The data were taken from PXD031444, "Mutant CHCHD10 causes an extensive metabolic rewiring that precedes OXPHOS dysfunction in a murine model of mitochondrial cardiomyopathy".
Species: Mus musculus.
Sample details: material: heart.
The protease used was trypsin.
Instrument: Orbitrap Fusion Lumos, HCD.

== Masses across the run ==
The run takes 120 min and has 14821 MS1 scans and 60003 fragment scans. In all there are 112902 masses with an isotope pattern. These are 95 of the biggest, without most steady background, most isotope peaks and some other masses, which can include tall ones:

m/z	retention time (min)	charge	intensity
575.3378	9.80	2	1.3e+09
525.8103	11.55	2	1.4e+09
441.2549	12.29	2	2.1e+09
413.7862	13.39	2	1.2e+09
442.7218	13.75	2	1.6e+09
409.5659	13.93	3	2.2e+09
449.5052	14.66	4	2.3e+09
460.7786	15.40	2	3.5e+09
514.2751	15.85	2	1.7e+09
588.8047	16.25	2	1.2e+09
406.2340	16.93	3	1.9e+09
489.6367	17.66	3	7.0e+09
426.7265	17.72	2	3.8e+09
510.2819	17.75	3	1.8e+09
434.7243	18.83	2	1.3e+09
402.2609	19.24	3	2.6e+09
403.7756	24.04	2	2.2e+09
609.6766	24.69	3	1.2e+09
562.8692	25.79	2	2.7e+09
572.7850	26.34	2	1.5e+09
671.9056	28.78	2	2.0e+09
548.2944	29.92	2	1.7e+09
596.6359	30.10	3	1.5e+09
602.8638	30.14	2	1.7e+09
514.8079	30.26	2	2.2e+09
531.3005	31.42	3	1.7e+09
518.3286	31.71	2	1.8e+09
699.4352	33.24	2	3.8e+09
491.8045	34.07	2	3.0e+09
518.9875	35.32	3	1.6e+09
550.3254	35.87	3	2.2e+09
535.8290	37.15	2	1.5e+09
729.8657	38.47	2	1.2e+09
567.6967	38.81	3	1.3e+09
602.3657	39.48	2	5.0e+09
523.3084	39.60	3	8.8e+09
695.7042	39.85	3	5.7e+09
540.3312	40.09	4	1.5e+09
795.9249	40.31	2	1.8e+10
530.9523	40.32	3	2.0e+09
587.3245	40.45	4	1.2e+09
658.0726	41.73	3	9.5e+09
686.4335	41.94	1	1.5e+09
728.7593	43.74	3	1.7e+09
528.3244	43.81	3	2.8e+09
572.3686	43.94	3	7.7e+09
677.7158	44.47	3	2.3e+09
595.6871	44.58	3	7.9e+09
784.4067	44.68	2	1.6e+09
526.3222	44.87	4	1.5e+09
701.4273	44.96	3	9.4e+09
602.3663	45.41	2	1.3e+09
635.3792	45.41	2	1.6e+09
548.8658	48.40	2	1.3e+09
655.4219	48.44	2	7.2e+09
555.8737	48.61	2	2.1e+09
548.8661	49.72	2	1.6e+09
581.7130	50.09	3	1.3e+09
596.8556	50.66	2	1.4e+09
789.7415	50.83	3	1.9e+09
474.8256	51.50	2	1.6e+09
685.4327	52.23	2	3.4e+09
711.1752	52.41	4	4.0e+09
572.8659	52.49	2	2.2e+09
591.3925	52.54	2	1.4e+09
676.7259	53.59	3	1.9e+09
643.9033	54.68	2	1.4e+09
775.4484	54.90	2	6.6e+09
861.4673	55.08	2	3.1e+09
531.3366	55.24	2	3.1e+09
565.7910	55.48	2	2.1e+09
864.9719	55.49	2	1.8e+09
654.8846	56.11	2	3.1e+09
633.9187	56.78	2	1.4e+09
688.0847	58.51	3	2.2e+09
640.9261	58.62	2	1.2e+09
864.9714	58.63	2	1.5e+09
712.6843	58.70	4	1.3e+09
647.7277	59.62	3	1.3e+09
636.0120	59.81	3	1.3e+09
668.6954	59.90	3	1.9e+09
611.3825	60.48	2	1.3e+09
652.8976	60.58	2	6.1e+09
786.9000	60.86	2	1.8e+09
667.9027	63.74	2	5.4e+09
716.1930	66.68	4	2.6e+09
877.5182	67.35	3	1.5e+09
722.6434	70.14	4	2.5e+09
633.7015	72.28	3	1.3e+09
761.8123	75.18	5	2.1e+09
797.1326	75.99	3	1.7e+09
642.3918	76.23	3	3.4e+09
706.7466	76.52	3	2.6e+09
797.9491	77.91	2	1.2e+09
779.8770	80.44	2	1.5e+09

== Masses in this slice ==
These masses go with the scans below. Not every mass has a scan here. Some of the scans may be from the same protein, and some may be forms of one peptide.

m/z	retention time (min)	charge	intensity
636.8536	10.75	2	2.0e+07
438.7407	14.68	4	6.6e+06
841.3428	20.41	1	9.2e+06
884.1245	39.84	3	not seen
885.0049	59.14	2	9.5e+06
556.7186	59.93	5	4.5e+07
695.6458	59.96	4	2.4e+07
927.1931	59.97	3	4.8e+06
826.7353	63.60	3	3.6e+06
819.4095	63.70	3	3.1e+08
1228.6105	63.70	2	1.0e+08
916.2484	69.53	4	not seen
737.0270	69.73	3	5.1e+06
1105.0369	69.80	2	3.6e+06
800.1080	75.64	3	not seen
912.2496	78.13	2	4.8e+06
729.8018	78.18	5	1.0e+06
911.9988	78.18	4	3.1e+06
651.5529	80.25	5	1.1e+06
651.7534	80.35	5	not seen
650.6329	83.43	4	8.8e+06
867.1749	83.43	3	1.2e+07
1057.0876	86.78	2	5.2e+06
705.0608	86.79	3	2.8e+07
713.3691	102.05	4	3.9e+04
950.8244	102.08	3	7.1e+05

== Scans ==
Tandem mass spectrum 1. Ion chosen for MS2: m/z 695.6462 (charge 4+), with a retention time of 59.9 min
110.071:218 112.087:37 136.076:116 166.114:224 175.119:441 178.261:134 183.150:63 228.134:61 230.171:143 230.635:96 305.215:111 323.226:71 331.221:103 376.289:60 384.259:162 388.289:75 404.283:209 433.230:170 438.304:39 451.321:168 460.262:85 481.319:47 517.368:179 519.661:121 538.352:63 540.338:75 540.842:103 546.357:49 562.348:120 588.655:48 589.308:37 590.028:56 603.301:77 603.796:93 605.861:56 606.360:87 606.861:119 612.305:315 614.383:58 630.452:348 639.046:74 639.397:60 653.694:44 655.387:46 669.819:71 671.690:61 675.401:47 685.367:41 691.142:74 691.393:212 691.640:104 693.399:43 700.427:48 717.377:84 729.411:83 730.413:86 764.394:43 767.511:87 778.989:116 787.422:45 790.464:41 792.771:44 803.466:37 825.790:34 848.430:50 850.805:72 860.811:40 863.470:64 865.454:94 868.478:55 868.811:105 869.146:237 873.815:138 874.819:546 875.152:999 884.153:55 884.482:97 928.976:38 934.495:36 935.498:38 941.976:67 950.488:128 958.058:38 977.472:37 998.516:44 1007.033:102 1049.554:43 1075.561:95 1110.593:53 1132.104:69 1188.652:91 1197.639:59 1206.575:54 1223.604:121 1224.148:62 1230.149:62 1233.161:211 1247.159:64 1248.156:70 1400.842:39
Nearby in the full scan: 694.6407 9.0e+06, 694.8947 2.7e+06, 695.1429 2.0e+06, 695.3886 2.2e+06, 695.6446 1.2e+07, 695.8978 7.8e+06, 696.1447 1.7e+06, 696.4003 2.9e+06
What each peak is: [(175.12, "y1"), (630.45, "b3"), (612.31, "y9²⁺"), (166.11, "y2²⁺"), (110.07, "imm. H"), (691.39, "p-NH3⁴⁺"), (404.28, "b1"), (517.37, "b2"), (433.23, "y6²⁺"), (384.26, "b4²⁺"), (950.49, "y12²⁺"), (519.66, "b8³⁺"), (1223.60, "y9"), (562.35, "b9³⁺"), (136.08, "imm. Y"), (778.99, "b8²⁺"), (305.22, "tag ion"), (691.64, "p-NH3⁴⁺ iso1"), (331.22, "y2"), (1007.03, "y13²⁺"), (230.64, "y3²⁺"), (1075.56, "y14²⁺"), (865.45, "y6"), (603.80, "y9-NH3²⁺"), (1188.65, "y16²⁺"), (767.51, "b4"), (460.26, "y3"), (717.38, "y14³⁺"), (603.30, "y9-H2O²⁺"), (639.05, "b11³⁺"), (691.14, "p-H2O⁴⁺"), (669.82, "y10²⁺"), (1132.10, "y15²⁺"), (941.98, "y12-NH3²⁺"), (671.69, "y13³⁺"), (376.29, "a1"), (1206.58, "y9-NH3"), (848.43, "y6-NH3"), (481.32, "b7³⁺"), (792.77, "y16³⁺"), (998.52, "y13-NH3²⁺"), (693.40, "b12³⁺"), (790.46, "LK[+304.2071]ED internal"), (685.37, "y5-NH3"), (438.30, "b6³⁺"), (958.06, "b11²⁺"), (112.09, "imm. R-NH3"), (589.31, "y4"), (977.47, "y7-NH3")]
Leading candidate: [+304.2071]-VILHLK[+304.2071]EDQTEYLEERR (secure, 99%)
Protein: Heat shock protein HSP 90-beta (Hsp90ab1, P11499) (or a close relative)

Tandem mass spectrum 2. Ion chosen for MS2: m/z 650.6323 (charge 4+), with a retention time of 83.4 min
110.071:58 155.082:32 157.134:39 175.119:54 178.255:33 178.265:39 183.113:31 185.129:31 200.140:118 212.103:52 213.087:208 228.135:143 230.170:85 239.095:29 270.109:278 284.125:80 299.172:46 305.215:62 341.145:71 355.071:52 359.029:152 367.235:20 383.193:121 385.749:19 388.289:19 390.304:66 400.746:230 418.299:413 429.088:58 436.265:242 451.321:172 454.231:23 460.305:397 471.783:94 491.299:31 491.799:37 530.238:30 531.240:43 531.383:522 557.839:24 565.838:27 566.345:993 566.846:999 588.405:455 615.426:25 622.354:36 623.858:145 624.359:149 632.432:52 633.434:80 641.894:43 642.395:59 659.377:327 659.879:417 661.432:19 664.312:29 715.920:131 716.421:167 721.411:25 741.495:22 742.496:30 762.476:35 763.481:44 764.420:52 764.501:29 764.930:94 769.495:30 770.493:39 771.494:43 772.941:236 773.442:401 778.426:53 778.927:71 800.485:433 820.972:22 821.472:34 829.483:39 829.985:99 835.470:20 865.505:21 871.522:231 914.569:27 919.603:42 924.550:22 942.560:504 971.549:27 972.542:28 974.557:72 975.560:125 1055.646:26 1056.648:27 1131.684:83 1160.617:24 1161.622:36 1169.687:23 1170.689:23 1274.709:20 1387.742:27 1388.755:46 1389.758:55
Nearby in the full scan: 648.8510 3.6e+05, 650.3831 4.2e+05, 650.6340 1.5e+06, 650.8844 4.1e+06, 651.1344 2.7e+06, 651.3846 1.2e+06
What each peak is: [(566.85, "y8²⁺ iso1"), (566.35, "y8²⁺"), (531.38, "b2"), (942.56, "b7"), (588.41, "b3"), (800.49, "b5"), (659.88, "y10²⁺ iso1"), (418.30, "b1"), (773.44, "y12²⁺ iso1"), (460.31, "y6²⁺"), (659.38, "y10²⁺"), (270.11, "GPD internal"), (772.94, "y12²⁺"), (871.52, "b6"), (213.09, "PD internal"), (716.42, "y11²⁺ iso1"), (624.36, "y9²⁺ iso1"), (623.86, "y9²⁺"), (228.14, "IN internal"), (715.92, "y11²⁺"), (383.19, "LGPD internal"), (200.14, "IN-CO internal"), (1131.68, "y8"), (284.13, "PDA internal"), (341.15, "GPDA internal"), (390.30, "a1"), (305.22, "tag ion"), (175.12, "y1"), (764.42, "y12-NH3²⁺"), (299.17, "AIN internal"), (919.60, "y6"), (829.48, "y13²⁺"), (157.13, "AI-CO internal"), (821.47, "y13-NH3²⁺ iso1"), (155.08, "GP internal"), (185.13, "AI internal"), (1056.65, "b8 iso1"), (914.57, "a7"), (1055.65, "b8"), (454.23, "PDGAL internal"), (1170.69, "b9 iso1"), (1169.69, "b9"), (924.55, "b7-H2O"), (820.97, "y13-NH3²⁺"), (661.43, "y3-NH3")]
Leading candidate: [+304.2071]-LLGPDAAINLADPDGALAK[+304.2071]R (secure, 99%)
Protein: Dynactin subunit 2 (Dctn2, Q99KJ8)

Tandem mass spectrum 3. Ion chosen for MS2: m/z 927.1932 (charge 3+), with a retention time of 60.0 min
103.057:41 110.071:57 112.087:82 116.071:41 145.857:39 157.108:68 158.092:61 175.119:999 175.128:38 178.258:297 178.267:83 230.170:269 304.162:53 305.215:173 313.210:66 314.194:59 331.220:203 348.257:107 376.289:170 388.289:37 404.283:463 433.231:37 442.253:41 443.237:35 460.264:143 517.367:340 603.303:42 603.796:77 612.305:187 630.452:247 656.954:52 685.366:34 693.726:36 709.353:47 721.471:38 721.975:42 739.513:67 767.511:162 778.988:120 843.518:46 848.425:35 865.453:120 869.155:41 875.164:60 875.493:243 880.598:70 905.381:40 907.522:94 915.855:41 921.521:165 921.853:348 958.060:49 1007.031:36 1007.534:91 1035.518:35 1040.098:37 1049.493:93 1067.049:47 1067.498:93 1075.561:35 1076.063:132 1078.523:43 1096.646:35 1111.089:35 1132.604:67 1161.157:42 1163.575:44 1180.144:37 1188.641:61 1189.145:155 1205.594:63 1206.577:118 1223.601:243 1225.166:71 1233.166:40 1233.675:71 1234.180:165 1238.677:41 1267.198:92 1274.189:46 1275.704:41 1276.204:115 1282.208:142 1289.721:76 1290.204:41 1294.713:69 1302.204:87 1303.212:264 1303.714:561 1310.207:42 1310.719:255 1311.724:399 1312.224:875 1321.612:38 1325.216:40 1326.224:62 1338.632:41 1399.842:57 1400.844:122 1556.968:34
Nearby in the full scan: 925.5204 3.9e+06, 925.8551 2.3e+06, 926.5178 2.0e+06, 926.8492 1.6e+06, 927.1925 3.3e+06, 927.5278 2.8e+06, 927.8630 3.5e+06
Same neutral mass as scan 1, at another charge and at about the same time. Recurring here: scan 1's y3, y6, y6²⁺, y9, y9²⁺, y13²⁺, y14²⁺ and y16²⁺.
What each peak is: [(175.12, "y1"), (404.28, "b1"), (921.85, "p-NH3³⁺ iso1"), (517.37, "b2"), (630.45, "b3"), (1223.60, "y9"), (331.22, "y2"), (612.31, "y9²⁺"), (305.22, "tag ion"), (376.29, "a1"), (921.52, "p-NH3³⁺"), (767.51, "b4"), (1189.15, "y16²⁺ iso1"), (460.26, "y3"), (865.45, "y6"), (778.99, "b8²⁺"), (1206.58, "y9-NH3"), (112.09, "imm. R-NH3"), (603.80, "y9-NH3²⁺"), (880.60, "b5"), (1294.71, "b16-NH3²⁺"), (157.11, "y1-H2O"), (739.51, "a4"), (313.21, "y2-H2O"), (1205.59, "y9-H2O"), (1188.64, "y16²⁺"), (158.09, "y1-NH3"), (314.19, "y2-NH3"), (110.07, "imm. H"), (656.95, "b6²⁺"), (958.06, "b11²⁺"), (1067.05, "y14-NH3²⁺"), (1078.52, "y8-NH3"), (721.98, "b7²⁺ iso1"), (603.30, "y9-H2O²⁺"), (442.25, "y3-H2O"), (1338.63, "y10"), (721.47, "b7²⁺"), (1321.61, "y10-NH3"), (433.23, "y6²⁺"), (1180.14, "y16-NH3²⁺"), (1007.03, "y13²⁺"), (848.43, "y6-NH3"), (1075.56, "y14²⁺"), (443.24, "y3-NH3"), (1556.97, "b8"), (685.37, "y5-NH3")]
Leading candidate: [+304.2071]-VILHLK[+304.2071]EDQTEYLEERR (secure, 99%)
Protein: Heat shock protein HSP 90-beta (Hsp90ab1, P11499) (or a close relative)

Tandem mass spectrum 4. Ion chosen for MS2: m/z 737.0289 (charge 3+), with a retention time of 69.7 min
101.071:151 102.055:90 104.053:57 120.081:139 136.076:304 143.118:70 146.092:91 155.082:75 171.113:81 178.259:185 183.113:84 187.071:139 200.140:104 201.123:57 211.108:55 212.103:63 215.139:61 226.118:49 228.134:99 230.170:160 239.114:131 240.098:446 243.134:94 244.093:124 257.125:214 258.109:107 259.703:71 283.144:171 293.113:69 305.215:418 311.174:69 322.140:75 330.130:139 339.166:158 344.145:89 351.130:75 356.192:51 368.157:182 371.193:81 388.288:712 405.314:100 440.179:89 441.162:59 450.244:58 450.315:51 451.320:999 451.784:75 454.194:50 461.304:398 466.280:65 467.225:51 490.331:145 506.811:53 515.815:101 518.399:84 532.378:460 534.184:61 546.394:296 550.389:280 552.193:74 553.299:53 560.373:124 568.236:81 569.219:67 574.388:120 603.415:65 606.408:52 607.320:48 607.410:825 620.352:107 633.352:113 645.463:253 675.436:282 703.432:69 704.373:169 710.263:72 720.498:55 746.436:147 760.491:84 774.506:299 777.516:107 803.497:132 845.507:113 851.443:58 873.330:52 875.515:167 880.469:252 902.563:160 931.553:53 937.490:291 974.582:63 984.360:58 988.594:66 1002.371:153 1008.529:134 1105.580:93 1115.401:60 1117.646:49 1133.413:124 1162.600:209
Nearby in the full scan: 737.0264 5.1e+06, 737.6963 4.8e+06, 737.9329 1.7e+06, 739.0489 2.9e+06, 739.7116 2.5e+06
What each peak is: [(451.32, "y1"), (607.41, "y3"), (532.38, "y2-H2O"), (305.22, "tag ion"), (136.08, "imm. Y"), (550.39, "y2"), (1002.37, "b9"), (244.09, "GEG internal"), (1133.41, "b10"), (777.52, "y5"), (228.13, "GLG internal"), (102.06, "imm. E"), (760.49, "y5-NH3"), (322.14, "b3"), (710.26, "b7"), (1115.40, "b10-H2O"), (984.36, "b9-H2O"), (104.05, "imm. M"), (720.50, "y4"), (873.33, "b8")]
Leading candidate: TGYESGDYEMLGEGLGVK[+304.2071] (secure, 99%)
Protein: Dynactin subunit 2 (Dctn2, Q99KJ8)

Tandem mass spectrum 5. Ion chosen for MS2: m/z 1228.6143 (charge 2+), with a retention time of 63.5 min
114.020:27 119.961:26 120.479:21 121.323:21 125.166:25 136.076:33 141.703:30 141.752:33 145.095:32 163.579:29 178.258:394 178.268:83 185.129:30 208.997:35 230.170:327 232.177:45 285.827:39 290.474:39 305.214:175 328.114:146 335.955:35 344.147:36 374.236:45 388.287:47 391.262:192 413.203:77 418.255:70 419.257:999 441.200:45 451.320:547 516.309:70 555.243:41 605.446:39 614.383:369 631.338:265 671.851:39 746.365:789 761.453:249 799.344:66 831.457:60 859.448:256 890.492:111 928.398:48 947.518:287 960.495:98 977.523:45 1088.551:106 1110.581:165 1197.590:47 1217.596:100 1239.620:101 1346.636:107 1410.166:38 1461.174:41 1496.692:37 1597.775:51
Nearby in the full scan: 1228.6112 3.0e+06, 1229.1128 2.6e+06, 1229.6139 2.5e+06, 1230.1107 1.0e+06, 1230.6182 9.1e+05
What each peak is: [(419.26, "b1"), (746.37, "b4"), (451.32, "y1"), (614.38, "y2"), (947.52, "y5"), (631.34, "b3"), (859.45, "b5"), (761.45, "y3"), (391.26, "a1"), (305.21, "tag ion"), (1110.58, "y6"), (328.11, "PDD internal"), (890.49, "y4"), (1346.64, "b9"), (1088.55, "b7"), (1239.62, "y7"), (1217.60, "b8"), (960.50, "b6"), (516.31, "b2"), (831.46, "a5"), (1597.78, "y10"), (441.20, "PDDI internal"), (344.15, "DDI internal"), (136.08, "imm. Y")]
Leading candidate: [+304.2071]-NPDDITQEEYGEFYK[+304.2071] (secure, 99%)
Protein: Heat shock protein HSP 90-beta (Hsp90ab1, P11499)

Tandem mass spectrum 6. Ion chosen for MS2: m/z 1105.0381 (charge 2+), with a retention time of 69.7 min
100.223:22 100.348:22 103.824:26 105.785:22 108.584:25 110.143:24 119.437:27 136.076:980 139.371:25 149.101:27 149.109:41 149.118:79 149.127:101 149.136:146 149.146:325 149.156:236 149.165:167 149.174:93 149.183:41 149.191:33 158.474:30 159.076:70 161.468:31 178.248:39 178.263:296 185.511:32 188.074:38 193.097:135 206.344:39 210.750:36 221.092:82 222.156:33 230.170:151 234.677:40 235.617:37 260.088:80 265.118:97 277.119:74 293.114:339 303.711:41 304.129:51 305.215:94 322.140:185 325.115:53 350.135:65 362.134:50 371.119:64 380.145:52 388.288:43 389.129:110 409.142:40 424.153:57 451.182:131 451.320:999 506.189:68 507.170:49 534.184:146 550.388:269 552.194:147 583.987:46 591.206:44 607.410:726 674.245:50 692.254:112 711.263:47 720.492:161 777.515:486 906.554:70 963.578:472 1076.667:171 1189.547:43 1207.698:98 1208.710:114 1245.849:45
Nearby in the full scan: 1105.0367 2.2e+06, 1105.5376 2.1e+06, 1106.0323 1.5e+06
Same neutral mass as scan 4, in a different charge state and at about the same time. Shared peaks include scan 4's b3, y1, y2, y3, y4 and y5.
What each peak is: [(451.32, "y1"), (136.08, "imm. Y"), (607.41, "y3"), (777.52, "y5"), (963.58, "y7"), (293.11, "YE internal"), (550.39, "y2"), (322.14, "b3"), (1076.67, "y8"), (720.49, "y4"), (193.10, "GY-CO internal"), (451.18, "b4"), (1208.71, "y9 iso1"), (692.25, "b7-H2O"), (389.13, "ESGD internal"), (1207.70, "y9"), (265.12, "YE-CO internal"), (305.22, "tag ion"), (221.09, "GY internal"), (260.09, "SGD internal"), (906.55, "y6"), (159.08, "b2"), (350.14, "GYE internal"), (424.15, "YEM internal"), (380.15, "YES internal"), (304.13, "b3-H2O"), (362.13, "YES-H2O internal")]
Leading candidate: TGYESGDYEMLGEGLGVK[+304.2071] (secure, 99%)
Protein: Dynactin subunit 2 (Dctn2, Q99KJ8)

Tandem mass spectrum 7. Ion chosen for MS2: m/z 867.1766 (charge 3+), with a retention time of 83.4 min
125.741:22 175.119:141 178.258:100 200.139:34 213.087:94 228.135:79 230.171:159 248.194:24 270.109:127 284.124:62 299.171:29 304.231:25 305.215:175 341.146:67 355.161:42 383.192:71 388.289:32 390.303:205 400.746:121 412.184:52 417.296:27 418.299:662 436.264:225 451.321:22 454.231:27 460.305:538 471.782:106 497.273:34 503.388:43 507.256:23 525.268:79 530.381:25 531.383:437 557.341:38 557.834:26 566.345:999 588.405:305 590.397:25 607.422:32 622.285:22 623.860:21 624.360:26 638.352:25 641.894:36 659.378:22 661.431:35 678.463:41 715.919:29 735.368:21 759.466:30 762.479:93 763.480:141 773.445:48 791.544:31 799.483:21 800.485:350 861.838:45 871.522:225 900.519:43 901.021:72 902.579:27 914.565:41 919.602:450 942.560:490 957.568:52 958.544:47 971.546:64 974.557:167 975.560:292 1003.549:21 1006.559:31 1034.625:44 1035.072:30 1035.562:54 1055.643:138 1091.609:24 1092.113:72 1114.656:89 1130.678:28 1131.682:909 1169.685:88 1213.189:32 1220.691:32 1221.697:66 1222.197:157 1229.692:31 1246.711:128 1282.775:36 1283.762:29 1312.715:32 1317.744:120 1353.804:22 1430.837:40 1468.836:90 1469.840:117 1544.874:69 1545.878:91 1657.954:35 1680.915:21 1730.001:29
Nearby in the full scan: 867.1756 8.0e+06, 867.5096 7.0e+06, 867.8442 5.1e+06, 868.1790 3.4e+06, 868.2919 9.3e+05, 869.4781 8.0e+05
The same neutral mass as scan 2, in a different charge state and at about the same time. Shared peaks include scan 2's y1, y6, y6²⁺, y8, y8²⁺, y9²⁺, y10²⁺ and y11²⁺.
What each peak is: [(566.35, "y8²⁺"), (1131.68, "y8"), (418.30, "b1"), (460.31, "y6²⁺"), (942.56, "b7"), (919.60, "y6"), (531.38, "b2"), (800.49, "b5"), (588.41, "b3"), (871.52, "b6"), (390.30, "a1"), (305.22, "tag ion"), (175.12, "y1"), (1055.64, "b8"), (1246.71, "y9"), (270.11, "GPD internal"), (1317.74, "y10"), (1469.84, "b12 iso1"), (213.09, "PD internal"), (1545.88, "y12 iso1"), (1468.84, "b12"), (1114.66, "y8-NH3"), (1169.69, "b9"), (525.27, "PDGALA internal"), (228.14, "IN internal"), (901.02, "y15²⁺ iso1"), (383.19, "LGPD internal"), (1544.87, "y12"), (341.15, "GPDA internal"), (284.12, "PDA internal"), (1034.63, "y7"), (503.39, "a2"), (900.52, "y15²⁺"), (355.16, "PDAA internal"), (914.57, "a7"), (678.46, "y3"), (1430.84, "y11"), (557.34, "y8-H2O²⁺"), (1282.78, "b10"), (1657.95, "y13"), (661.43, "y3-NH3"), (200.14, "IN-CO internal"), (607.42, "y2"), (1006.56, "y17²⁺"), (1229.69, "y9-NH3"), (791.54, "y4"), (1035.07, "y18²⁺"), (715.92, "y11²⁺"), (299.17, "AIN internal"), (454.23, "PDGAL internal"), (902.58, "y6-NH3"), (557.83, "y8-NH3²⁺"), (624.36, "y9²⁺ iso1"), (590.40, "y2-NH3"), (1091.61, "y19²⁺"), (1353.80, "b11"), (659.38, "y10²⁺"), (1680.92, "b14"), (623.86, "y9²⁺")]
Leading candidate: [+304.2071]-LLGPDAAINLADPDGALAK[+304.2071]R (secure, 99%)
Protein: Dynactin subunit 2 (Dctn2, Q99KJ8)

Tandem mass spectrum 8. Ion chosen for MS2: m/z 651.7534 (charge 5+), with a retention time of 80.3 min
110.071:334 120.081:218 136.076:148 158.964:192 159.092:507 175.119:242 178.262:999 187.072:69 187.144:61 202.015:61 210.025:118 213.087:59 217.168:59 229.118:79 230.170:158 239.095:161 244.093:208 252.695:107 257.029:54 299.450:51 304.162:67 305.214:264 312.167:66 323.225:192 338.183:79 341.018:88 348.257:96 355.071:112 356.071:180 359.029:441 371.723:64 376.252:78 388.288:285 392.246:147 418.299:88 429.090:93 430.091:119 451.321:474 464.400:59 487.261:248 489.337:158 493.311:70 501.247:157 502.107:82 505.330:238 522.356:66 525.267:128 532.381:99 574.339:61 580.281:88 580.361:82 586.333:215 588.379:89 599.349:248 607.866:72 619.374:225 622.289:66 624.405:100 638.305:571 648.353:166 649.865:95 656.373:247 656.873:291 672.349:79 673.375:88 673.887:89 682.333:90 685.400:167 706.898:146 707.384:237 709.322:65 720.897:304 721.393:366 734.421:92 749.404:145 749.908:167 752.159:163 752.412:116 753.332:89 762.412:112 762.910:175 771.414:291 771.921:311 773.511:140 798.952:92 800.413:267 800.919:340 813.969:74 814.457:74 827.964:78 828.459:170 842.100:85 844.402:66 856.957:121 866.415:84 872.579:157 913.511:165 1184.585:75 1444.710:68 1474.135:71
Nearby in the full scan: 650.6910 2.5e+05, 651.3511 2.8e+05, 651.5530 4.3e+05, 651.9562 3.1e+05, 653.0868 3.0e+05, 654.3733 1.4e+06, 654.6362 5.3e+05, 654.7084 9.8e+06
What each peak is: [(638.31, "y4"), (159.09, "imm. W"), (721.39, "b10²⁺ iso1"), (800.92, "y9²⁺ iso1"), (110.07, "imm. H"), (771.92, "b11²⁺ iso1"), (720.90, "b10²⁺"), (656.87, "b9²⁺ iso1"), (771.41, "b11²⁺"), (800.41, "y9²⁺"), (305.21, "tag ion"), (599.35, "b8²⁺"), (656.37, "b9²⁺"), (175.12, "y1"), (505.33, "b2"), (707.38, "y8²⁺"), (619.37, "b3"), (762.91, "b11-NH3²⁺"), (828.46, "b12²⁺ iso1"), (501.25, "y3"), (136.08, "imm. Y"), (392.25, "b1"), (856.96, "y10²⁺"), (762.41, "b11-H2O²⁺"), (649.87, "y7²⁺"), (734.42, "WDK[+304.2071] internal"), (753.33, "y5"), (580.28, "PRPDN internal"), (866.42, "y6"), (338.18, "y2"), (827.96, "b12²⁺"), (493.31, "b6²⁺"), (709.32, "PRPDNE internal")]
Leading candidate: [+304.2071]-SINLPRPDNETLWDK[+304.2071]LDHYYR as its M+1 isotope (secure, 99%)
Protein: Phosphorylase b kinase regulatory subunit beta (Phkb, Q7TSH2)

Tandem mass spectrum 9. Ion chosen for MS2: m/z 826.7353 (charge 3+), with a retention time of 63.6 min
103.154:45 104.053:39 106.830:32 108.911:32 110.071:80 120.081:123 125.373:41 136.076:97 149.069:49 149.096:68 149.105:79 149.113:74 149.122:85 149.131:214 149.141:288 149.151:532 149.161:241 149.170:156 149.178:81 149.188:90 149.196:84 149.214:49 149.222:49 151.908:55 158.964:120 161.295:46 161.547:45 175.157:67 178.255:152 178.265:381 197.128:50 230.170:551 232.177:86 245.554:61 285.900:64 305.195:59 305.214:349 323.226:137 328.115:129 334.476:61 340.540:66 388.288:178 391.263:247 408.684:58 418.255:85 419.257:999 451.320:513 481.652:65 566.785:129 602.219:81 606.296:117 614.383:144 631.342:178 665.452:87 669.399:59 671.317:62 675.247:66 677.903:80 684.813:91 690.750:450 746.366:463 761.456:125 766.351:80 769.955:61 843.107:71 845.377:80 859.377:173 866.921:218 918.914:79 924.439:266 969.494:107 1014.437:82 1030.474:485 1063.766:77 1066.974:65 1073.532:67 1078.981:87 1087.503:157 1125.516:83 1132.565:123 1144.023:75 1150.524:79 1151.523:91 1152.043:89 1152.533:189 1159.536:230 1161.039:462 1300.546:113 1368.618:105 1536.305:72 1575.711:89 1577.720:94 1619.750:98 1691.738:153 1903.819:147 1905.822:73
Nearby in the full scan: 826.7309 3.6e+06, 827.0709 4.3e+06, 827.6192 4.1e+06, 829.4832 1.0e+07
Against scan 5, this peptide measures about 21.97 Da heavier. The peaks in common include that scan's b1, b3, b4, y1, y2 and y3. Moved by the same mass: scan 5's y5 to 969.49, y6 to 1132.57, y10 to 1619.75.
What each peak is: [(419.26, "b1"), (451.32, "y1"), (1030.47, "y14²⁺"), (746.37, "b4"), (305.21, "tag ion"), (924.44, "y12²⁺"), (391.26, "a1"), (866.92, "y11²⁺"), (631.34, "b3"), (614.38, "y2"), (328.12, "PDD internal"), (566.79, "y6²⁺"), (761.46, "y3"), (120.08, "imm. F"), (1132.57, "y6"), (969.49, "y5"), (1619.75, "y10"), (136.08, "imm. Y")]
Leading candidate: [+304.2071]-NPDDITQEEYGEFYK[+304.2071] and a sodium ion in place of a proton (+21.982 Da), position not fixed by the fragments (probable, 90%)
Protein: Heat shock protein HSP 90-beta (Hsp90ab1, P11499)

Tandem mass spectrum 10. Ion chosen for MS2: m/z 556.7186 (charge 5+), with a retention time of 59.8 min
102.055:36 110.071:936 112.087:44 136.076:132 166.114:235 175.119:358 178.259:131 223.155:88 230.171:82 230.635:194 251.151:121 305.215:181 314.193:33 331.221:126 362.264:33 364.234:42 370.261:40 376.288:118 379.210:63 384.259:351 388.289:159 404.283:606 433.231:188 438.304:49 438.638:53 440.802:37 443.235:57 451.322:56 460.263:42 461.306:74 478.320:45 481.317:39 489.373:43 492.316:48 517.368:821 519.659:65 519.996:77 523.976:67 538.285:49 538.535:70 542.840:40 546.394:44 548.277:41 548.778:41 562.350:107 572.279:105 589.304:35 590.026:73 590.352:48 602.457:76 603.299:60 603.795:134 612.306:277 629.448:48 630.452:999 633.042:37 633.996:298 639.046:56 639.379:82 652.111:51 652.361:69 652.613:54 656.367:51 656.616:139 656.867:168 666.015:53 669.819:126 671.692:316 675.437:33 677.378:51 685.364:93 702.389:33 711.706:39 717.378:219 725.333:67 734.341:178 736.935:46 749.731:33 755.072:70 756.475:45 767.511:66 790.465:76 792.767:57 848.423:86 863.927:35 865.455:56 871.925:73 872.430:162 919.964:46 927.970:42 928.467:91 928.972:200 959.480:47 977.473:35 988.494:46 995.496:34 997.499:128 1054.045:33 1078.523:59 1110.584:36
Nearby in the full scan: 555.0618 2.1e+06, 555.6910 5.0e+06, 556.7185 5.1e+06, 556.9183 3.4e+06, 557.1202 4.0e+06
The same neutral mass as scan 1, at another charge and at about the same time. Shared peaks include that scan's y4, y6, y6²⁺, y9²⁺, y10²⁺, y13³⁺, y14³⁺ and y16³⁺.
What each peak is: [(630.45, "b3"), (110.07, "imm. H"), (517.37, "b2"), (404.28, "b1"), (175.12, "y1"), (384.26, "b4²⁺"), (671.69, "y13³⁺"), (634.00, "y12³⁺"), (612.31, "y9²⁺"), (166.11, "y2²⁺"), (717.38, "y14³⁺"), (230.64, "y3²⁺"), (433.23, "y6²⁺"), (305.22, "tag ion"), (734.34, "y11²⁺"), (603.80, "y9-NH3²⁺"), (136.08, "imm. Y"), (331.22, "y2"), (669.82, "y10²⁺"), (251.15, "LH internal"), (376.29, "a1"), (562.35, "b9³⁺"), (572.28, "y4-NH3"), (685.36, "y5-NH3"), (223.16, "LH-CO internal"), (848.42, "y6-NH3"), (639.38, "b11³⁺ iso1"), (520.00, "b8³⁺ iso1"), (790.47, "LK[+304.2071]ED internal"), (602.46, "a3"), (755.07, "y15³⁺"), (725.33, "y11-H2O²⁺"), (767.51, "b4"), (519.66, "b8³⁺"), (603.30, "y9-H2O²⁺"), (1078.52, "y8-NH3"), (792.77, "y16³⁺"), (443.24, "y3-NH3"), (639.05, "b11³⁺"), (865.46, "y6"), (438.64, "b6³⁺ iso1"), (677.38, "K[+304.2071]ED internal"), (438.30, "b6³⁺"), (546.39, "LK[+304.2071] internal"), (112.09, "imm. R-NH3"), (489.37, "a2"), (364.23, "ILH internal"), (460.26, "y3"), (548.78, "y8²⁺ iso1"), (548.28, "y8²⁺"), (481.32, "b7³⁺"), (440.80, "b5²⁺"), (102.06, "imm. E"), (589.30, "y4"), (977.47, "y7-NH3"), (314.19, "y2-NH3"), (702.39, "y5"), (675.44, "LK[+304.2071]E internal")]
Leading candidate: [+304.2071]-VILHLK[+304.2071]EDQTEYLEERR (secure, 99%)
Protein: Heat shock protein HSP 90-beta (Hsp90ab1, P11499) (or a close relative)

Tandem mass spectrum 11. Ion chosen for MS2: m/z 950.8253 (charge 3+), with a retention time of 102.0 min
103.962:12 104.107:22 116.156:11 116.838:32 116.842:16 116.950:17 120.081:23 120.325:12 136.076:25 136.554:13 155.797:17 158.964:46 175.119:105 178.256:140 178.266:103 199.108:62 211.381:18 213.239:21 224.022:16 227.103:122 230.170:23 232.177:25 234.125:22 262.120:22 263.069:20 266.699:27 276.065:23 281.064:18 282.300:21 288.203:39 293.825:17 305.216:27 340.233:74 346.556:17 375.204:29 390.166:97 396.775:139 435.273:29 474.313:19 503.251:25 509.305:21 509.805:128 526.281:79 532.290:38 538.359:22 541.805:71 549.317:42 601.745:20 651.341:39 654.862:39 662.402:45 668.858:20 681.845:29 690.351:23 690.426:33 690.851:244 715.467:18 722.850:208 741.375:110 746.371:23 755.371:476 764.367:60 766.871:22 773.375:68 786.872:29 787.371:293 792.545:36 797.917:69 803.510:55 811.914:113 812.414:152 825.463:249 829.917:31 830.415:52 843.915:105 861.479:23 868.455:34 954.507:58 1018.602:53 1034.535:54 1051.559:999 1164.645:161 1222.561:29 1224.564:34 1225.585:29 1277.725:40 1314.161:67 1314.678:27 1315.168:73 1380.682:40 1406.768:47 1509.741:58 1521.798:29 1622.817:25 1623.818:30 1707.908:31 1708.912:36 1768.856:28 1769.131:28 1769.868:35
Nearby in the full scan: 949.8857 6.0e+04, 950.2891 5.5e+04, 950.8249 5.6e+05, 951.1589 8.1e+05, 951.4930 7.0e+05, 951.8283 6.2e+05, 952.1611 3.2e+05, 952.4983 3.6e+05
What each peak is: [(1051.56, "y8"), (787.37, "b10²⁺"), (825.46, "y6"), (722.85, "b9²⁺"), (1164.65, "y9"), (227.10, "PE internal"), (843.92, "b11²⁺"), (175.12, "y1"), (390.17, "PEY internal"), (526.28, "y8²⁺"), (541.81, "b6²⁺"), (199.11, "PE-CO internal"), (764.37, "y18³⁺"), (1509.74, "b10-CH4SO"), (954.51, "y7"), (803.51, "b4-NH3"), (1034.54, "y8-NH3"), (1018.60, "b6-CH4SO"), (1406.77, "y11"), (662.40, "y5"), (549.32, "y4"), (1277.73, "y10"), (288.20, "y2"), (532.29, "y4-NH3"), (1769.87, "y14 iso1"), (690.43, "b3-NH3"), (1623.82, "b11-CH4SO iso1"), (435.27, "y3"), (375.20, "LNF internal"), (1521.80, "y12"), (1768.86, "y14"), (305.22, "tag ion"), (136.08, "imm. Y"), (1622.82, "b11-CH4SO"), (503.25, "IPEY internal"), (120.08, "imm. F"), (276.07, "C[+57.0215]D internal"), (262.12, "NF internal"), (234.13, "NF-CO internal"), (263.07, "M[+15.9949]D internal")]
Leading candidate: [+304.2071]-RVFIM[+15.9949]DSC[+57.0215]DELIPEYLNFIR (secure, 99%)
Protein: Heat shock protein HSP 90-beta (Hsp90ab1, P11499)

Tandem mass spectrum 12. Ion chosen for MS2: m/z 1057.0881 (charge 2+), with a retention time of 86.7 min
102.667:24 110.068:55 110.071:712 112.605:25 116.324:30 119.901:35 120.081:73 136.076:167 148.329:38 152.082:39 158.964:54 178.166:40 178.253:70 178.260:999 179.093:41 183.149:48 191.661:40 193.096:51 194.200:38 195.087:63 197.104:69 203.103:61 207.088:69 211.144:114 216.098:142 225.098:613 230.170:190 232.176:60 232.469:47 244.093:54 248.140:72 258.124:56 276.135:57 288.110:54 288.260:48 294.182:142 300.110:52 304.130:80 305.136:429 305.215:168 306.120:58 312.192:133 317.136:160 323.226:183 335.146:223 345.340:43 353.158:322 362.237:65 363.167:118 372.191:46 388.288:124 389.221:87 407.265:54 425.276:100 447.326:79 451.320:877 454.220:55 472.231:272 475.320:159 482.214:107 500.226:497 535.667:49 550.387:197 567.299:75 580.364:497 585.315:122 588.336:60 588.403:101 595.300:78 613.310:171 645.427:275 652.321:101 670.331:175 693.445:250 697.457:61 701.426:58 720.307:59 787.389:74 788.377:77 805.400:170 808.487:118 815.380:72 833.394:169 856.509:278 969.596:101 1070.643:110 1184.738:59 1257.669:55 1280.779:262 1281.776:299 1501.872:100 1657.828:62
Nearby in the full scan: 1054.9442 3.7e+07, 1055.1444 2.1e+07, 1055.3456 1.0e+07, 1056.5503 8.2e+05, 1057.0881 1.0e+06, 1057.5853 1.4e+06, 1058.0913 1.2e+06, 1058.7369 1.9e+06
What each peak is: [(451.32, "y1"), (110.07, "imm. H"), (225.10, "b2"), (500.23, "b4"), (580.36, "y2"), (353.16, "b3"), (1281.78, "y8 iso1"), (856.51, "y4"), (472.23, "a4"), (1280.78, "y8"), (693.45, "y3"), (335.15, "b3-H2O"), (670.33, "b6"), (613.31, "b5"), (805.40, "a7"), (833.39, "b7"), (305.22, "tag ion"), (136.08, "imm. Y"), (216.10, "SQ internal"), (294.18, "PIT-H2O internal"), (312.19, "PIT internal"), (585.32, "a5"), (363.17, "SQF internal"), (211.14, "PI internal"), (1070.64, "y6"), (482.21, "b4-H2O"), (969.60, "y5"), (652.32, "b6-H2O"), (425.28, "PITL internal"), (389.22, "QFI internal"), (595.30, "b5-H2O"), (120.08, "imm. F"), (248.14, "QF-CO internal"), (815.38, "b7-H2O"), (207.09, "b2-H2O"), (197.10, "a2"), (588.34, "PITLY internal"), (701.43, "PITLYL internal"), (276.14, "QF internal"), (1257.67, "b11"), (183.15, "PI-CO internal")]
Leading candidate: HSQFIGYPITLYLEK[+304.2071] (secure, 99%)
Protein: Heat shock protein HSP 90-beta (Hsp90ab1, P11499)

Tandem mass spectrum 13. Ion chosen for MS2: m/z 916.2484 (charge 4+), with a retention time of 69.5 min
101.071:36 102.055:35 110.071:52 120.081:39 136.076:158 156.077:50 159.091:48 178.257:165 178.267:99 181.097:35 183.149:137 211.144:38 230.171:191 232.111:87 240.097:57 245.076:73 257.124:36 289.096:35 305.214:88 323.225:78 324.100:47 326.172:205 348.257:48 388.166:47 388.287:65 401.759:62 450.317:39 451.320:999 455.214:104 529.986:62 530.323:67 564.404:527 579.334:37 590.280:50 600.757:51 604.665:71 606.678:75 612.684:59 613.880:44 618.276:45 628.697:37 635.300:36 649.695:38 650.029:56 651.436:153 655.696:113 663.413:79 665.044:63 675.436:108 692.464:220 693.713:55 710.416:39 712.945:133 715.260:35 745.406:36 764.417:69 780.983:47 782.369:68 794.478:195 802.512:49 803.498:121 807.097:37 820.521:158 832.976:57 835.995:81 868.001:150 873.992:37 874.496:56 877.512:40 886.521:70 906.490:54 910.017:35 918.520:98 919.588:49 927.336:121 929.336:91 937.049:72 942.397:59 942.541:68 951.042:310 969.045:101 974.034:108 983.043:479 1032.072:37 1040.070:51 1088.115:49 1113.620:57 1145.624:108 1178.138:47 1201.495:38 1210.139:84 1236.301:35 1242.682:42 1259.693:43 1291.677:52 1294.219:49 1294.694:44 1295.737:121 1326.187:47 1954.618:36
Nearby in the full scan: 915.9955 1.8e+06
What each peak is: [(451.32, "y1"), (564.40, "y2"), (983.04, "b11²⁺"), (692.46, "y3"), (326.17, "PID internal"), (794.48, "b8²⁺"), (820.52, "y4"), (136.08, "imm. Y"), (868.00, "b9²⁺"), (183.15, "PI-CO internal"), (712.95, "b7²⁺"), (803.50, "y4-NH3"), (655.70, "b11³⁺"), (974.03, "b11-H2O²⁺"), (675.44, "y3-NH3"), (1145.62, "b14²⁺"), (455.21, "EPID internal"), (918.52, "b10²⁺"), (305.21, "tag ion"), (1210.14, "b15²⁺"), (663.41, "b6²⁺"), (245.08, "DE internal"), (530.32, "b8³⁺ iso1"), (529.99, "b8³⁺"), (612.68, "b10³⁺"), (1291.68, "b16²⁺"), (1088.12, "b13²⁺"), (919.59, "y5"), (802.51, "y4-H2O"), (324.10, "YC[+57.0215] internal"), (388.17, "C[+57.0215]VQ internal"), (618.28, "PIDEY internal"), (613.88, "b5²⁺"), (1242.68, "y7"), (120.08, "imm. F"), (211.14, "PI internal"), (807.10, "b15³⁺"), (101.07, "imm. Q"), (257.12, "QQ internal"), (102.06, "imm. E")]
Leading candidate: [+304.2071]-K[+304.2071]RGFEVVYM[+15.9949]TEPIDEYC[+57.0215]VQQLK[+304.2071] as its M+1 isotope (secure, 99%)
Protein: Heat shock protein HSP 90-beta (Hsp90ab1, P11499)

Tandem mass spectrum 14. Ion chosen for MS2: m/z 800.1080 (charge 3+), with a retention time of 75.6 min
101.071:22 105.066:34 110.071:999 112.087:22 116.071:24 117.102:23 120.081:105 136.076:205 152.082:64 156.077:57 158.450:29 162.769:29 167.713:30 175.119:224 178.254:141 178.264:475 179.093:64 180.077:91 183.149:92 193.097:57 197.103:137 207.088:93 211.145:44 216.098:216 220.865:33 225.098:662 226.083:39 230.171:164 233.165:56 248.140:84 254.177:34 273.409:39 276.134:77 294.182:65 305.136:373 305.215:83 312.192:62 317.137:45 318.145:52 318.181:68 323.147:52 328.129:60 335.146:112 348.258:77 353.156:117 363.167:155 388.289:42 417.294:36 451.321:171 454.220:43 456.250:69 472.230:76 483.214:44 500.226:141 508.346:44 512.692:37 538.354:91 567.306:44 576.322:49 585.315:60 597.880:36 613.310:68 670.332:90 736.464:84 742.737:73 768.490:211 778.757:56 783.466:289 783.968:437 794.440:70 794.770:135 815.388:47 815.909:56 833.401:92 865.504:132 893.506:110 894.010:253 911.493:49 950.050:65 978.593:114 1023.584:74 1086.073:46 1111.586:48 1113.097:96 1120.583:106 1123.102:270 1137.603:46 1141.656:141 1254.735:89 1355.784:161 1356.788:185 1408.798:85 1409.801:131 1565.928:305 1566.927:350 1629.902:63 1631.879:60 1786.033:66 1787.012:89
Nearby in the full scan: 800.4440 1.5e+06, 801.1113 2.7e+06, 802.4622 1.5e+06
Compared with scan 12, this peptide measures about 285.14 Da heavier. Recurring here: that scan's b2, b3, b4, b5, b6 and b7. Moved by the same mass: scan 12's y1 to 736.46 (y3 here), y2 to 865.50 (y4 here), y3 to 978.59 (y5 here), y4 to 1141.66 (y6 here), y5 to 1254.74 (y7 here).
What each peak is: [(110.07, "imm. H"), (225.10, "b2"), (783.97, "y10²⁺ iso1"), (1566.93, "y10 iso1"), (1565.93, "y10"), (783.47, "y10²⁺"), (175.12, "y1"), (216.10, "SQ internal"), (136.08, "imm. Y"), (1356.79, "y8 iso1"), (1355.78, "y8"), (363.17, "SQF internal"), (1141.66, "y6"), (500.23, "b4"), (197.10, "a2"), (794.77, "p-NH3³⁺ iso1"), (865.50, "y4"), (353.16, "b3"), (978.59, "y5"), (335.15, "b3-H2O"), (893.51, "y12²⁺"), (120.08, "imm. F"), (207.09, "b2-H2O"), (183.15, "PI-CO internal"), (833.40, "b7"), (670.33, "b6"), (1254.74, "y7"), (248.14, "QF-CO internal"), (736.46, "y3"), (305.22, "tag ion"), (276.13, "QF internal"), (472.23, "a4"), (1023.58, "y14²⁺"), (794.44, "p-NH3³⁺"), (318.18, "FIG internal"), (613.31, "b5"), (294.18, "PIT-H2O internal"), (950.05, "y13²⁺"), (312.19, "PIT internal"), (585.32, "a5"), (318.15, "GYP internal"), (815.39, "b7-H2O"), (211.15, "PI internal"), (101.07, "imm. Q"), (112.09, "imm. R-NH3")]
Leading candidate: HSQFIGYPITLYLEK[+304.2071]ER (secure, 99%)
Protein: Heat shock protein HSP 90-beta (Hsp90ab1, P11499)

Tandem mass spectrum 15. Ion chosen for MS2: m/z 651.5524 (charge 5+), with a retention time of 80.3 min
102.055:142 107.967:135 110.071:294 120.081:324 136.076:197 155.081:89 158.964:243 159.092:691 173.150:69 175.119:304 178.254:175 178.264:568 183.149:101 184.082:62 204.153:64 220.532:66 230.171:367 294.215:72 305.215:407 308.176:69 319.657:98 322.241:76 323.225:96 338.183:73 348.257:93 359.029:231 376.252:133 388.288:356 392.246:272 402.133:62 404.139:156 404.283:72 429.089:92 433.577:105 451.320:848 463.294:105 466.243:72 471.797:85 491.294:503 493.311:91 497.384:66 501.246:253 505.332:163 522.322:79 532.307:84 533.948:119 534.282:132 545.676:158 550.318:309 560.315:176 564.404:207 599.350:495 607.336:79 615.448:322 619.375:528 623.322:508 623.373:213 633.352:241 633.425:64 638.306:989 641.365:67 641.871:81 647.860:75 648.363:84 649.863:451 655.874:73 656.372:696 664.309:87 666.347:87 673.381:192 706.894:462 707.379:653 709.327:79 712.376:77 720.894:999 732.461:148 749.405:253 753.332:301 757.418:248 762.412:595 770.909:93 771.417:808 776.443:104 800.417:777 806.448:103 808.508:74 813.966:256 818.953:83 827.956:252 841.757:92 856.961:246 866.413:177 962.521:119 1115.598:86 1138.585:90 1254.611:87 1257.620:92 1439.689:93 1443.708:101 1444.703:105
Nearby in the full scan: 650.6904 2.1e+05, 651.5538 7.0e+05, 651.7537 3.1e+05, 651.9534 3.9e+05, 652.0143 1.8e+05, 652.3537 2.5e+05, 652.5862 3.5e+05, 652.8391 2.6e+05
What each peak is: [(720.89, "b10²⁺"), (638.31, "y4"), (771.42, "b11²⁺"), (800.42, "y9²⁺"), (656.37, "b9²⁺"), (159.09, "imm. W"), (707.38, "y8²⁺"), (762.41, "b11-H2O²⁺"), (619.38, "b3"), (599.35, "b8²⁺"), (649.86, "y7²⁺"), (305.22, "tag ion"), (175.12, "y1"), (753.33, "y5"), (110.07, "imm. H"), (392.25, "b1"), (501.25, "y3"), (827.96, "b12²⁺"), (856.96, "y10²⁺"), (136.08, "imm. Y"), (866.41, "y6"), (505.33, "b2"), (732.46, "b4"), (102.06, "imm. E"), (534.28, "y9³⁺ iso1"), (533.95, "y9³⁺"), (433.58, "y7³⁺"), (319.66, "y4²⁺"), (493.31, "b6²⁺"), (648.36, "b9-NH3²⁺ iso1"), (818.95, "b12-H2O²⁺"), (709.33, "PRPDNE internal"), (712.38, "b10-NH3²⁺"), (647.86, "b9-NH3²⁺"), (338.18, "y2"), (466.24, "PRPD internal")]
Leading candidate: [+304.2071]-SINLPRPDNETLWDK[+304.2071]LDHYYR (secure, 99%)
Protein: Phosphorylase b kinase regulatory subunit beta (Phkb, Q7TSH2)

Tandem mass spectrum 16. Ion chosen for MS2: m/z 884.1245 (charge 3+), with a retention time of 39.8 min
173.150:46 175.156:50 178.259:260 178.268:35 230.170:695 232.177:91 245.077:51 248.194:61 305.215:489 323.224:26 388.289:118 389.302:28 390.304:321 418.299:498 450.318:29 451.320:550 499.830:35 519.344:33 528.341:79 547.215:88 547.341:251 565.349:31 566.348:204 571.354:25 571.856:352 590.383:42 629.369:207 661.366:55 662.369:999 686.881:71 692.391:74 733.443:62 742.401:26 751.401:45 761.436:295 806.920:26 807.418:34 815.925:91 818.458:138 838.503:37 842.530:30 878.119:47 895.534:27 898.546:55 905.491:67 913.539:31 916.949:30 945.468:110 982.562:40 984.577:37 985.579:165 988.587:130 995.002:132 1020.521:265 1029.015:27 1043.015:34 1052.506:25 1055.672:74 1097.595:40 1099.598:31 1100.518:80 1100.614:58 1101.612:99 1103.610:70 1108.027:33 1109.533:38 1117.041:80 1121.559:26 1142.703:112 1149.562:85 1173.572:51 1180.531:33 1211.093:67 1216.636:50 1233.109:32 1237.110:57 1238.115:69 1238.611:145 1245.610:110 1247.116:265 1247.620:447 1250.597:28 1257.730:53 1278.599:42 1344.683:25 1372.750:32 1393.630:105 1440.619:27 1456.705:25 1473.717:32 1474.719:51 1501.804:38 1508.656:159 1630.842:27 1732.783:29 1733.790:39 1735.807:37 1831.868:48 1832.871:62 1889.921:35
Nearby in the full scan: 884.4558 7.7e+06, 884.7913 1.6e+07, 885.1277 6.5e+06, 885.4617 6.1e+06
What each peak is: [(662.37, "b3"), (451.32, "y1"), (418.30, "b1"), (305.22, "tag ion"), (571.86, "y5²⁺"), (390.30, "a1"), (761.44, "b4"), (1020.52, "b7"), (547.34, "b2"), (629.37, "y6²⁺"), (566.35, "y2"), (1508.66, "b11"), (818.46, "b5"), (995.00, "y13²⁺"), (1142.70, "y5"), (945.47, "y12²⁺"), (1393.63, "b10"), (815.93, "y9²⁺"), (1149.56, "b8"), (1117.04, "y15²⁺"), (1100.52, "b15²⁺"), (528.34, "y4²⁺"), (692.39, "DSGK[+304.2071] internal"), (1055.67, "y4"), (686.88, "y7²⁺"), (905.49, "b6"), (733.44, "a4"), (1257.73, "y6"), (245.08, "ED internal"), (878.12, "p-H2O³⁺"), (751.40, "y8²⁺"), (1278.60, "b9"), (1501.80, "y8"), (499.83, "y3²⁺"), (1889.92, "y12"), (807.42, "y9-NH3²⁺"), (1043.02, "b14²⁺"), (519.34, "a2"), (1108.03, "y15-H2O²⁺"), (1372.75, "y7"), (916.95, "y11²⁺"), (1630.84, "y9"), (806.92, "y9-H2O²⁺"), (1121.56, "a8"), (742.40, "y8-H2O²⁺"), (1052.51, "y14²⁺")]
Leading candidate: [+304.2071]-IEDVGSDEEDDSGK[+304.2071]DK[+304.2071] (secure, 99%)
Protein: Heat shock protein HSP 90-beta (Hsp90ab1, P11499)

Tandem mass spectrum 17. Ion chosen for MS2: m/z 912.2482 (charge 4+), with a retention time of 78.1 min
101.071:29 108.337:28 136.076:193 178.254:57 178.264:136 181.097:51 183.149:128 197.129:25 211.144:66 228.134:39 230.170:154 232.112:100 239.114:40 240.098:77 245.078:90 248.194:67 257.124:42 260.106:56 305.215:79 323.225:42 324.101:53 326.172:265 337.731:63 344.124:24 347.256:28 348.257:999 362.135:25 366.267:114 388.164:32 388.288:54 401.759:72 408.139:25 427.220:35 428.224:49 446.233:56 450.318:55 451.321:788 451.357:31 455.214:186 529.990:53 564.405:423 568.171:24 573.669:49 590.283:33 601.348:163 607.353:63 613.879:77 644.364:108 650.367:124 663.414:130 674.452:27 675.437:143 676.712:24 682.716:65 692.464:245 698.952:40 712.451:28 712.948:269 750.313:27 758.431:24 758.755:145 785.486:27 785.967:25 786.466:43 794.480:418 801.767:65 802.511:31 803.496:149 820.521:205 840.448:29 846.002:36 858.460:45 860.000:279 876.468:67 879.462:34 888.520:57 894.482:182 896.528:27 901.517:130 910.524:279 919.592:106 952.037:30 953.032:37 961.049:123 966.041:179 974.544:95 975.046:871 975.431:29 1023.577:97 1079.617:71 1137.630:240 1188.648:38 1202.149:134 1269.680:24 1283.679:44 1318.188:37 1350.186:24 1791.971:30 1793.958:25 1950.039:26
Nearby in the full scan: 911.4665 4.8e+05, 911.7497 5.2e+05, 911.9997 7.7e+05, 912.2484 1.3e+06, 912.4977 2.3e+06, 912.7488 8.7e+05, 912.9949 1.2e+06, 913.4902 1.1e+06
What each peak is: [(975.05, "b11²⁺"), (451.32, "y1"), (564.41, "y2"), (794.48, "b8²⁺"), (910.52, "b10²⁺"), (860.00, "b9²⁺"), (712.95, "b7²⁺"), (326.17, "PID internal"), (692.46, "y3"), (1137.63, "b14²⁺"), (820.52, "y4"), (136.08, "imm. Y"), (455.21, "EPID internal"), (966.04, "b11-H2O²⁺"), (803.50, "y4-NH3"), (758.76, "b14³⁺"), (675.44, "y3-NH3"), (1202.15, "b15²⁺"), (901.52, "b10-H2O²⁺"), (663.41, "b6²⁺"), (183.15, "PI-CO internal"), (650.37, "b11³⁺"), (919.59, "y5"), (232.11, "C[+57.0215]V-CO internal"), (1023.58, "b12²⁺"), (245.08, "DE internal"), (305.22, "tag ion"), (613.88, "b5²⁺"), (1079.62, "y6"), (211.14, "PI internal"), (682.72, "b12³⁺"), (801.77, "b15³⁺"), (607.35, "b10³⁺"), (260.11, "C[+57.0215]V internal"), (529.99, "b8³⁺"), (324.10, "YC[+57.0215] internal"), (573.67, "b9³⁺"), (1283.68, "b16²⁺"), (786.47, "b8-NH3²⁺ iso1"), (257.12, "QQ internal"), (228.13, "VQ internal"), (388.16, "C[+57.0215]VQ internal"), (802.51, "y4-H2O"), (101.07, "imm. Q"), (674.45, "y3-H2O"), (785.97, "b8-NH3²⁺"), (408.14, "DEY internal"), (568.17, "DEYC[+57.0215] internal")]
Leading candidate: [+304.2071]-K[+304.2071]RGFEVVYMTEPIDEYC[+57.0215]VQQLK[+304.2071] as its M+1 isotope (secure, 99%)
Protein: Heat shock protein HSP 90-beta (Hsp90ab1, P11499)

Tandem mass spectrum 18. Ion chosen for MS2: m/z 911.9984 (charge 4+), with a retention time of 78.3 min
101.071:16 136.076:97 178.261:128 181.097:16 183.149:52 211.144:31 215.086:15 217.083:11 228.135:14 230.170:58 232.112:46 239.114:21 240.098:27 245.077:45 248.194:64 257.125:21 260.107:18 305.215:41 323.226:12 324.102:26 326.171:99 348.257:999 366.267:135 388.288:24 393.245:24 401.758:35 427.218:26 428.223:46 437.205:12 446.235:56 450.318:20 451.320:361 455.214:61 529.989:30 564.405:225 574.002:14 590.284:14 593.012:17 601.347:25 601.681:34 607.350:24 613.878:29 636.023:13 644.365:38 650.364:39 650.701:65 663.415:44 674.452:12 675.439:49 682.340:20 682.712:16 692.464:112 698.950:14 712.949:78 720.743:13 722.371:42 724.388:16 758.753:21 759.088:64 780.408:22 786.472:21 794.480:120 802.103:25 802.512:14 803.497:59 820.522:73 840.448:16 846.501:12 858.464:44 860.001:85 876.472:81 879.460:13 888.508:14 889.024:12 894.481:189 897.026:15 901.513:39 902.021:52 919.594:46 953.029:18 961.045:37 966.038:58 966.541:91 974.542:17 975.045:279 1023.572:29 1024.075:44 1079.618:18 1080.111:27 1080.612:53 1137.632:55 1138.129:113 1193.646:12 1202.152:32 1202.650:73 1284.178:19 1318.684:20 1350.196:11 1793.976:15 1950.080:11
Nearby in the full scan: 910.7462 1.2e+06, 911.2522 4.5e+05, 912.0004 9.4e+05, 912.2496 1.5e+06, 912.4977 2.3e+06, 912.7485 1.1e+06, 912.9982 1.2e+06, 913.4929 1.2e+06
What each peak is: [(451.32, "y1"), (975.05, "b11²⁺"), (564.41, "y2"), (794.48, "b8²⁺"), (1138.13, "b14²⁺ iso1"), (692.46, "y3"), (326.17, "PID internal"), (136.08, "imm. Y"), (966.54, "b11-H2O²⁺ iso1"), (860.00, "b9²⁺"), (712.95, "b7²⁺"), (1202.65, "b15²⁺ iso1"), (820.52, "y4"), (650.70, "b11³⁺ iso1"), (455.21, "EPID internal"), (803.50, "y4-NH3"), (966.04, "b11-H2O²⁺"), (1137.63, "b14²⁺"), (1080.61, "b13²⁺ iso1"), (902.02, "b10-H2O²⁺ iso1"), (675.44, "y3-NH3"), (919.59, "y5"), (1024.08, "b12²⁺ iso1"), (663.42, "b6²⁺"), (305.22, "tag ion"), (650.36, "b11³⁺"), (901.51, "b10-H2O²⁺"), (1202.15, "b15²⁺"), (529.99, "b8³⁺"), (1023.57, "b12²⁺"), (613.88, "b5²⁺"), (1080.11, "b13²⁺"), (607.35, "b10³⁺"), (758.75, "b14³⁺"), (1079.62, "y6"), (682.71, "b12³⁺"), (101.07, "imm. Q"), (802.51, "y4-H2O"), (1193.65, "b15-NH3²⁺"), (674.45, "y3-H2O")]
Leading candidate: [+304.2071]-K[+304.2071]RGFEVVYMTEPIDEYC[+57.0215]VQQLK[+304.2071] (secure, 99%)
Protein: Heat shock protein HSP 90-beta (Hsp90ab1, P11499)

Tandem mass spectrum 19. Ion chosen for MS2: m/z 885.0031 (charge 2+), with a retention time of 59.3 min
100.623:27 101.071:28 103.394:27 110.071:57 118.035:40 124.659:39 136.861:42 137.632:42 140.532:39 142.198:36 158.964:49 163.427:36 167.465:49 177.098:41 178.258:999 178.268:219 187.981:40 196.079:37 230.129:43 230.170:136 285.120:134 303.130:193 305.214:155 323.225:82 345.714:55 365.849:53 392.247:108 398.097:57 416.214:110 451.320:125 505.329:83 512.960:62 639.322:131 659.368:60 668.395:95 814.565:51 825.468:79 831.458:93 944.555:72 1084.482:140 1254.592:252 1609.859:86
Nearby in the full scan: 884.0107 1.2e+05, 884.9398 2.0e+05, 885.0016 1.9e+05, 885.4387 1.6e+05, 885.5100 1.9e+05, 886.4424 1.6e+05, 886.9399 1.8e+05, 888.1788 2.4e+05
What each peak is: [(305.21, "tag ion"), (451.32, "y1"), (392.25, "b1"), (668.40, "b3"), (831.46, "b4"), (505.33, "b2"), (825.47, "y5")]
Leading candidate: [+304.2071]-SIYYITGESK[+304.2071] (secure, 99%)
Protein: Heat shock protein HSP 90-beta (Hsp90ab1, P11499)

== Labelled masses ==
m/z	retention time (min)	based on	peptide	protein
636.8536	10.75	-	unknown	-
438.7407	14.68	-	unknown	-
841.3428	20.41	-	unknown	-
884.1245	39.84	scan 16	[+304.2071]-IEDVGSDEEDDSGK[+304.2071]DK[+304.2071]	Hsp90ab1
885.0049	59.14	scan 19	[+304.2071]-SIYYITGESK[+304.2071]	Hsp90ab1
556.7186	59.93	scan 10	[+304.2071]-VILHLK[+304.2071]EDQTEYLEERR	Hsp90ab1 (or a close relative)
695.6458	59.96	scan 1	[+304.2071]-VILHLK[+304.2071]EDQTEYLEERR	Hsp90ab1 (or a close relative)
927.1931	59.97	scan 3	[+304.2071]-VILHLK[+304.2071]EDQTEYLEERR	Hsp90ab1 (or a close relative)
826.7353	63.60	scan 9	[+304.2071]-NPDDITQEEYGEFYK[+304.2071] with a sodium ion in place of a proton (+21.982 Da) (unlocalised)	Hsp90ab1
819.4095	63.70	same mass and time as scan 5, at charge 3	[+304.2071]-NPDDITQEEYGEFYK[+304.2071]	Hsp90ab1
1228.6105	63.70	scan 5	[+304.2071]-NPDDITQEEYGEFYK[+304.2071]	Hsp90ab1
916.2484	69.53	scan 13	[+304.2071]-K[+304.2071]RGFEVVYM[+15.9949]TEPIDEYC[+57.0215]VQQLK[+304.2071] as its M+1 isotope	Hsp90ab1
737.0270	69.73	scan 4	TGYESGDYEMLGEGLGVK[+304.2071]	Dctn2
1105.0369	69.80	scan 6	TGYESGDYEMLGEGLGVK[+304.2071]	Dctn2
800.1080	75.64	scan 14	HSQFIGYPITLYLEK[+304.2071]ER	Hsp90ab1
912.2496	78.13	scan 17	[+304.2071]-K[+304.2071]RGFEVVYMTEPIDEYC[+57.0215]VQQLK[+304.2071] as its M+1 isotope	Hsp90ab1
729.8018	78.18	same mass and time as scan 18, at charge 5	[+304.2071]-K[+304.2071]RGFEVVYMTEPIDEYC[+57.0215]VQQLK[+304.2071]	Hsp90ab1
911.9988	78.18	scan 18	[+304.2071]-K[+304.2071]RGFEVVYMTEPIDEYC[+57.0215]VQQLK[+304.2071]	Hsp90ab1
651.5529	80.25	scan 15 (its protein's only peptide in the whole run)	[+304.2071]-SINLPRPDNETLWDK[+304.2071]LDHYYR	Phkb (rests on one peptide)
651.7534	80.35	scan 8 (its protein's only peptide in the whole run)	[+304.2071]-SINLPRPDNETLWDK[+304.2071]LDHYYR as its M+1 isotope	Phkb (rests on one peptide)
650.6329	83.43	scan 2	[+304.2071]-LLGPDAAINLADPDGALAK[+304.2071]R	Dctn2
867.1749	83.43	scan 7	[+304.2071]-LLGPDAAINLADPDGALAK[+304.2071]R	Dctn2
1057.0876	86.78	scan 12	HSQFIGYPITLYLEK[+304.2071]	Hsp90ab1
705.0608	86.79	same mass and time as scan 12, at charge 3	HSQFIGYPITLYLEK[+304.2071]	Hsp90ab1
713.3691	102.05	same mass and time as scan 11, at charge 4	[+304.2071]-RVFIM[+15.9949]DSC[+57.0215]DELIPEYLNFIR	Hsp90ab1
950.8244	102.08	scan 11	[+304.2071]-RVFIM[+15.9949]DSC[+57.0215]DELIPEYLNFIR	Hsp90ab1

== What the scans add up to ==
- Scans 1, 3, 5, 9, 10, 11, 12, 13, 14, 16, 17, 18 and 19: 8 peptides of Heat shock protein HSP 90-beta (Hsp90ab1, P11499). These scans cover residues 181-197, 205-221, 250-265, 292-306, 359-378, 482-491 and 505-526 of its 724 residues. 1 of the peptides could also come from a close relative.
- Scans 2, 4, 6 and 7: 2 peptides of Dynactin subunit 2 (Dctn2, Q99KJ8). These scans cover residues 79-96 and 157-176 of its 402 residues.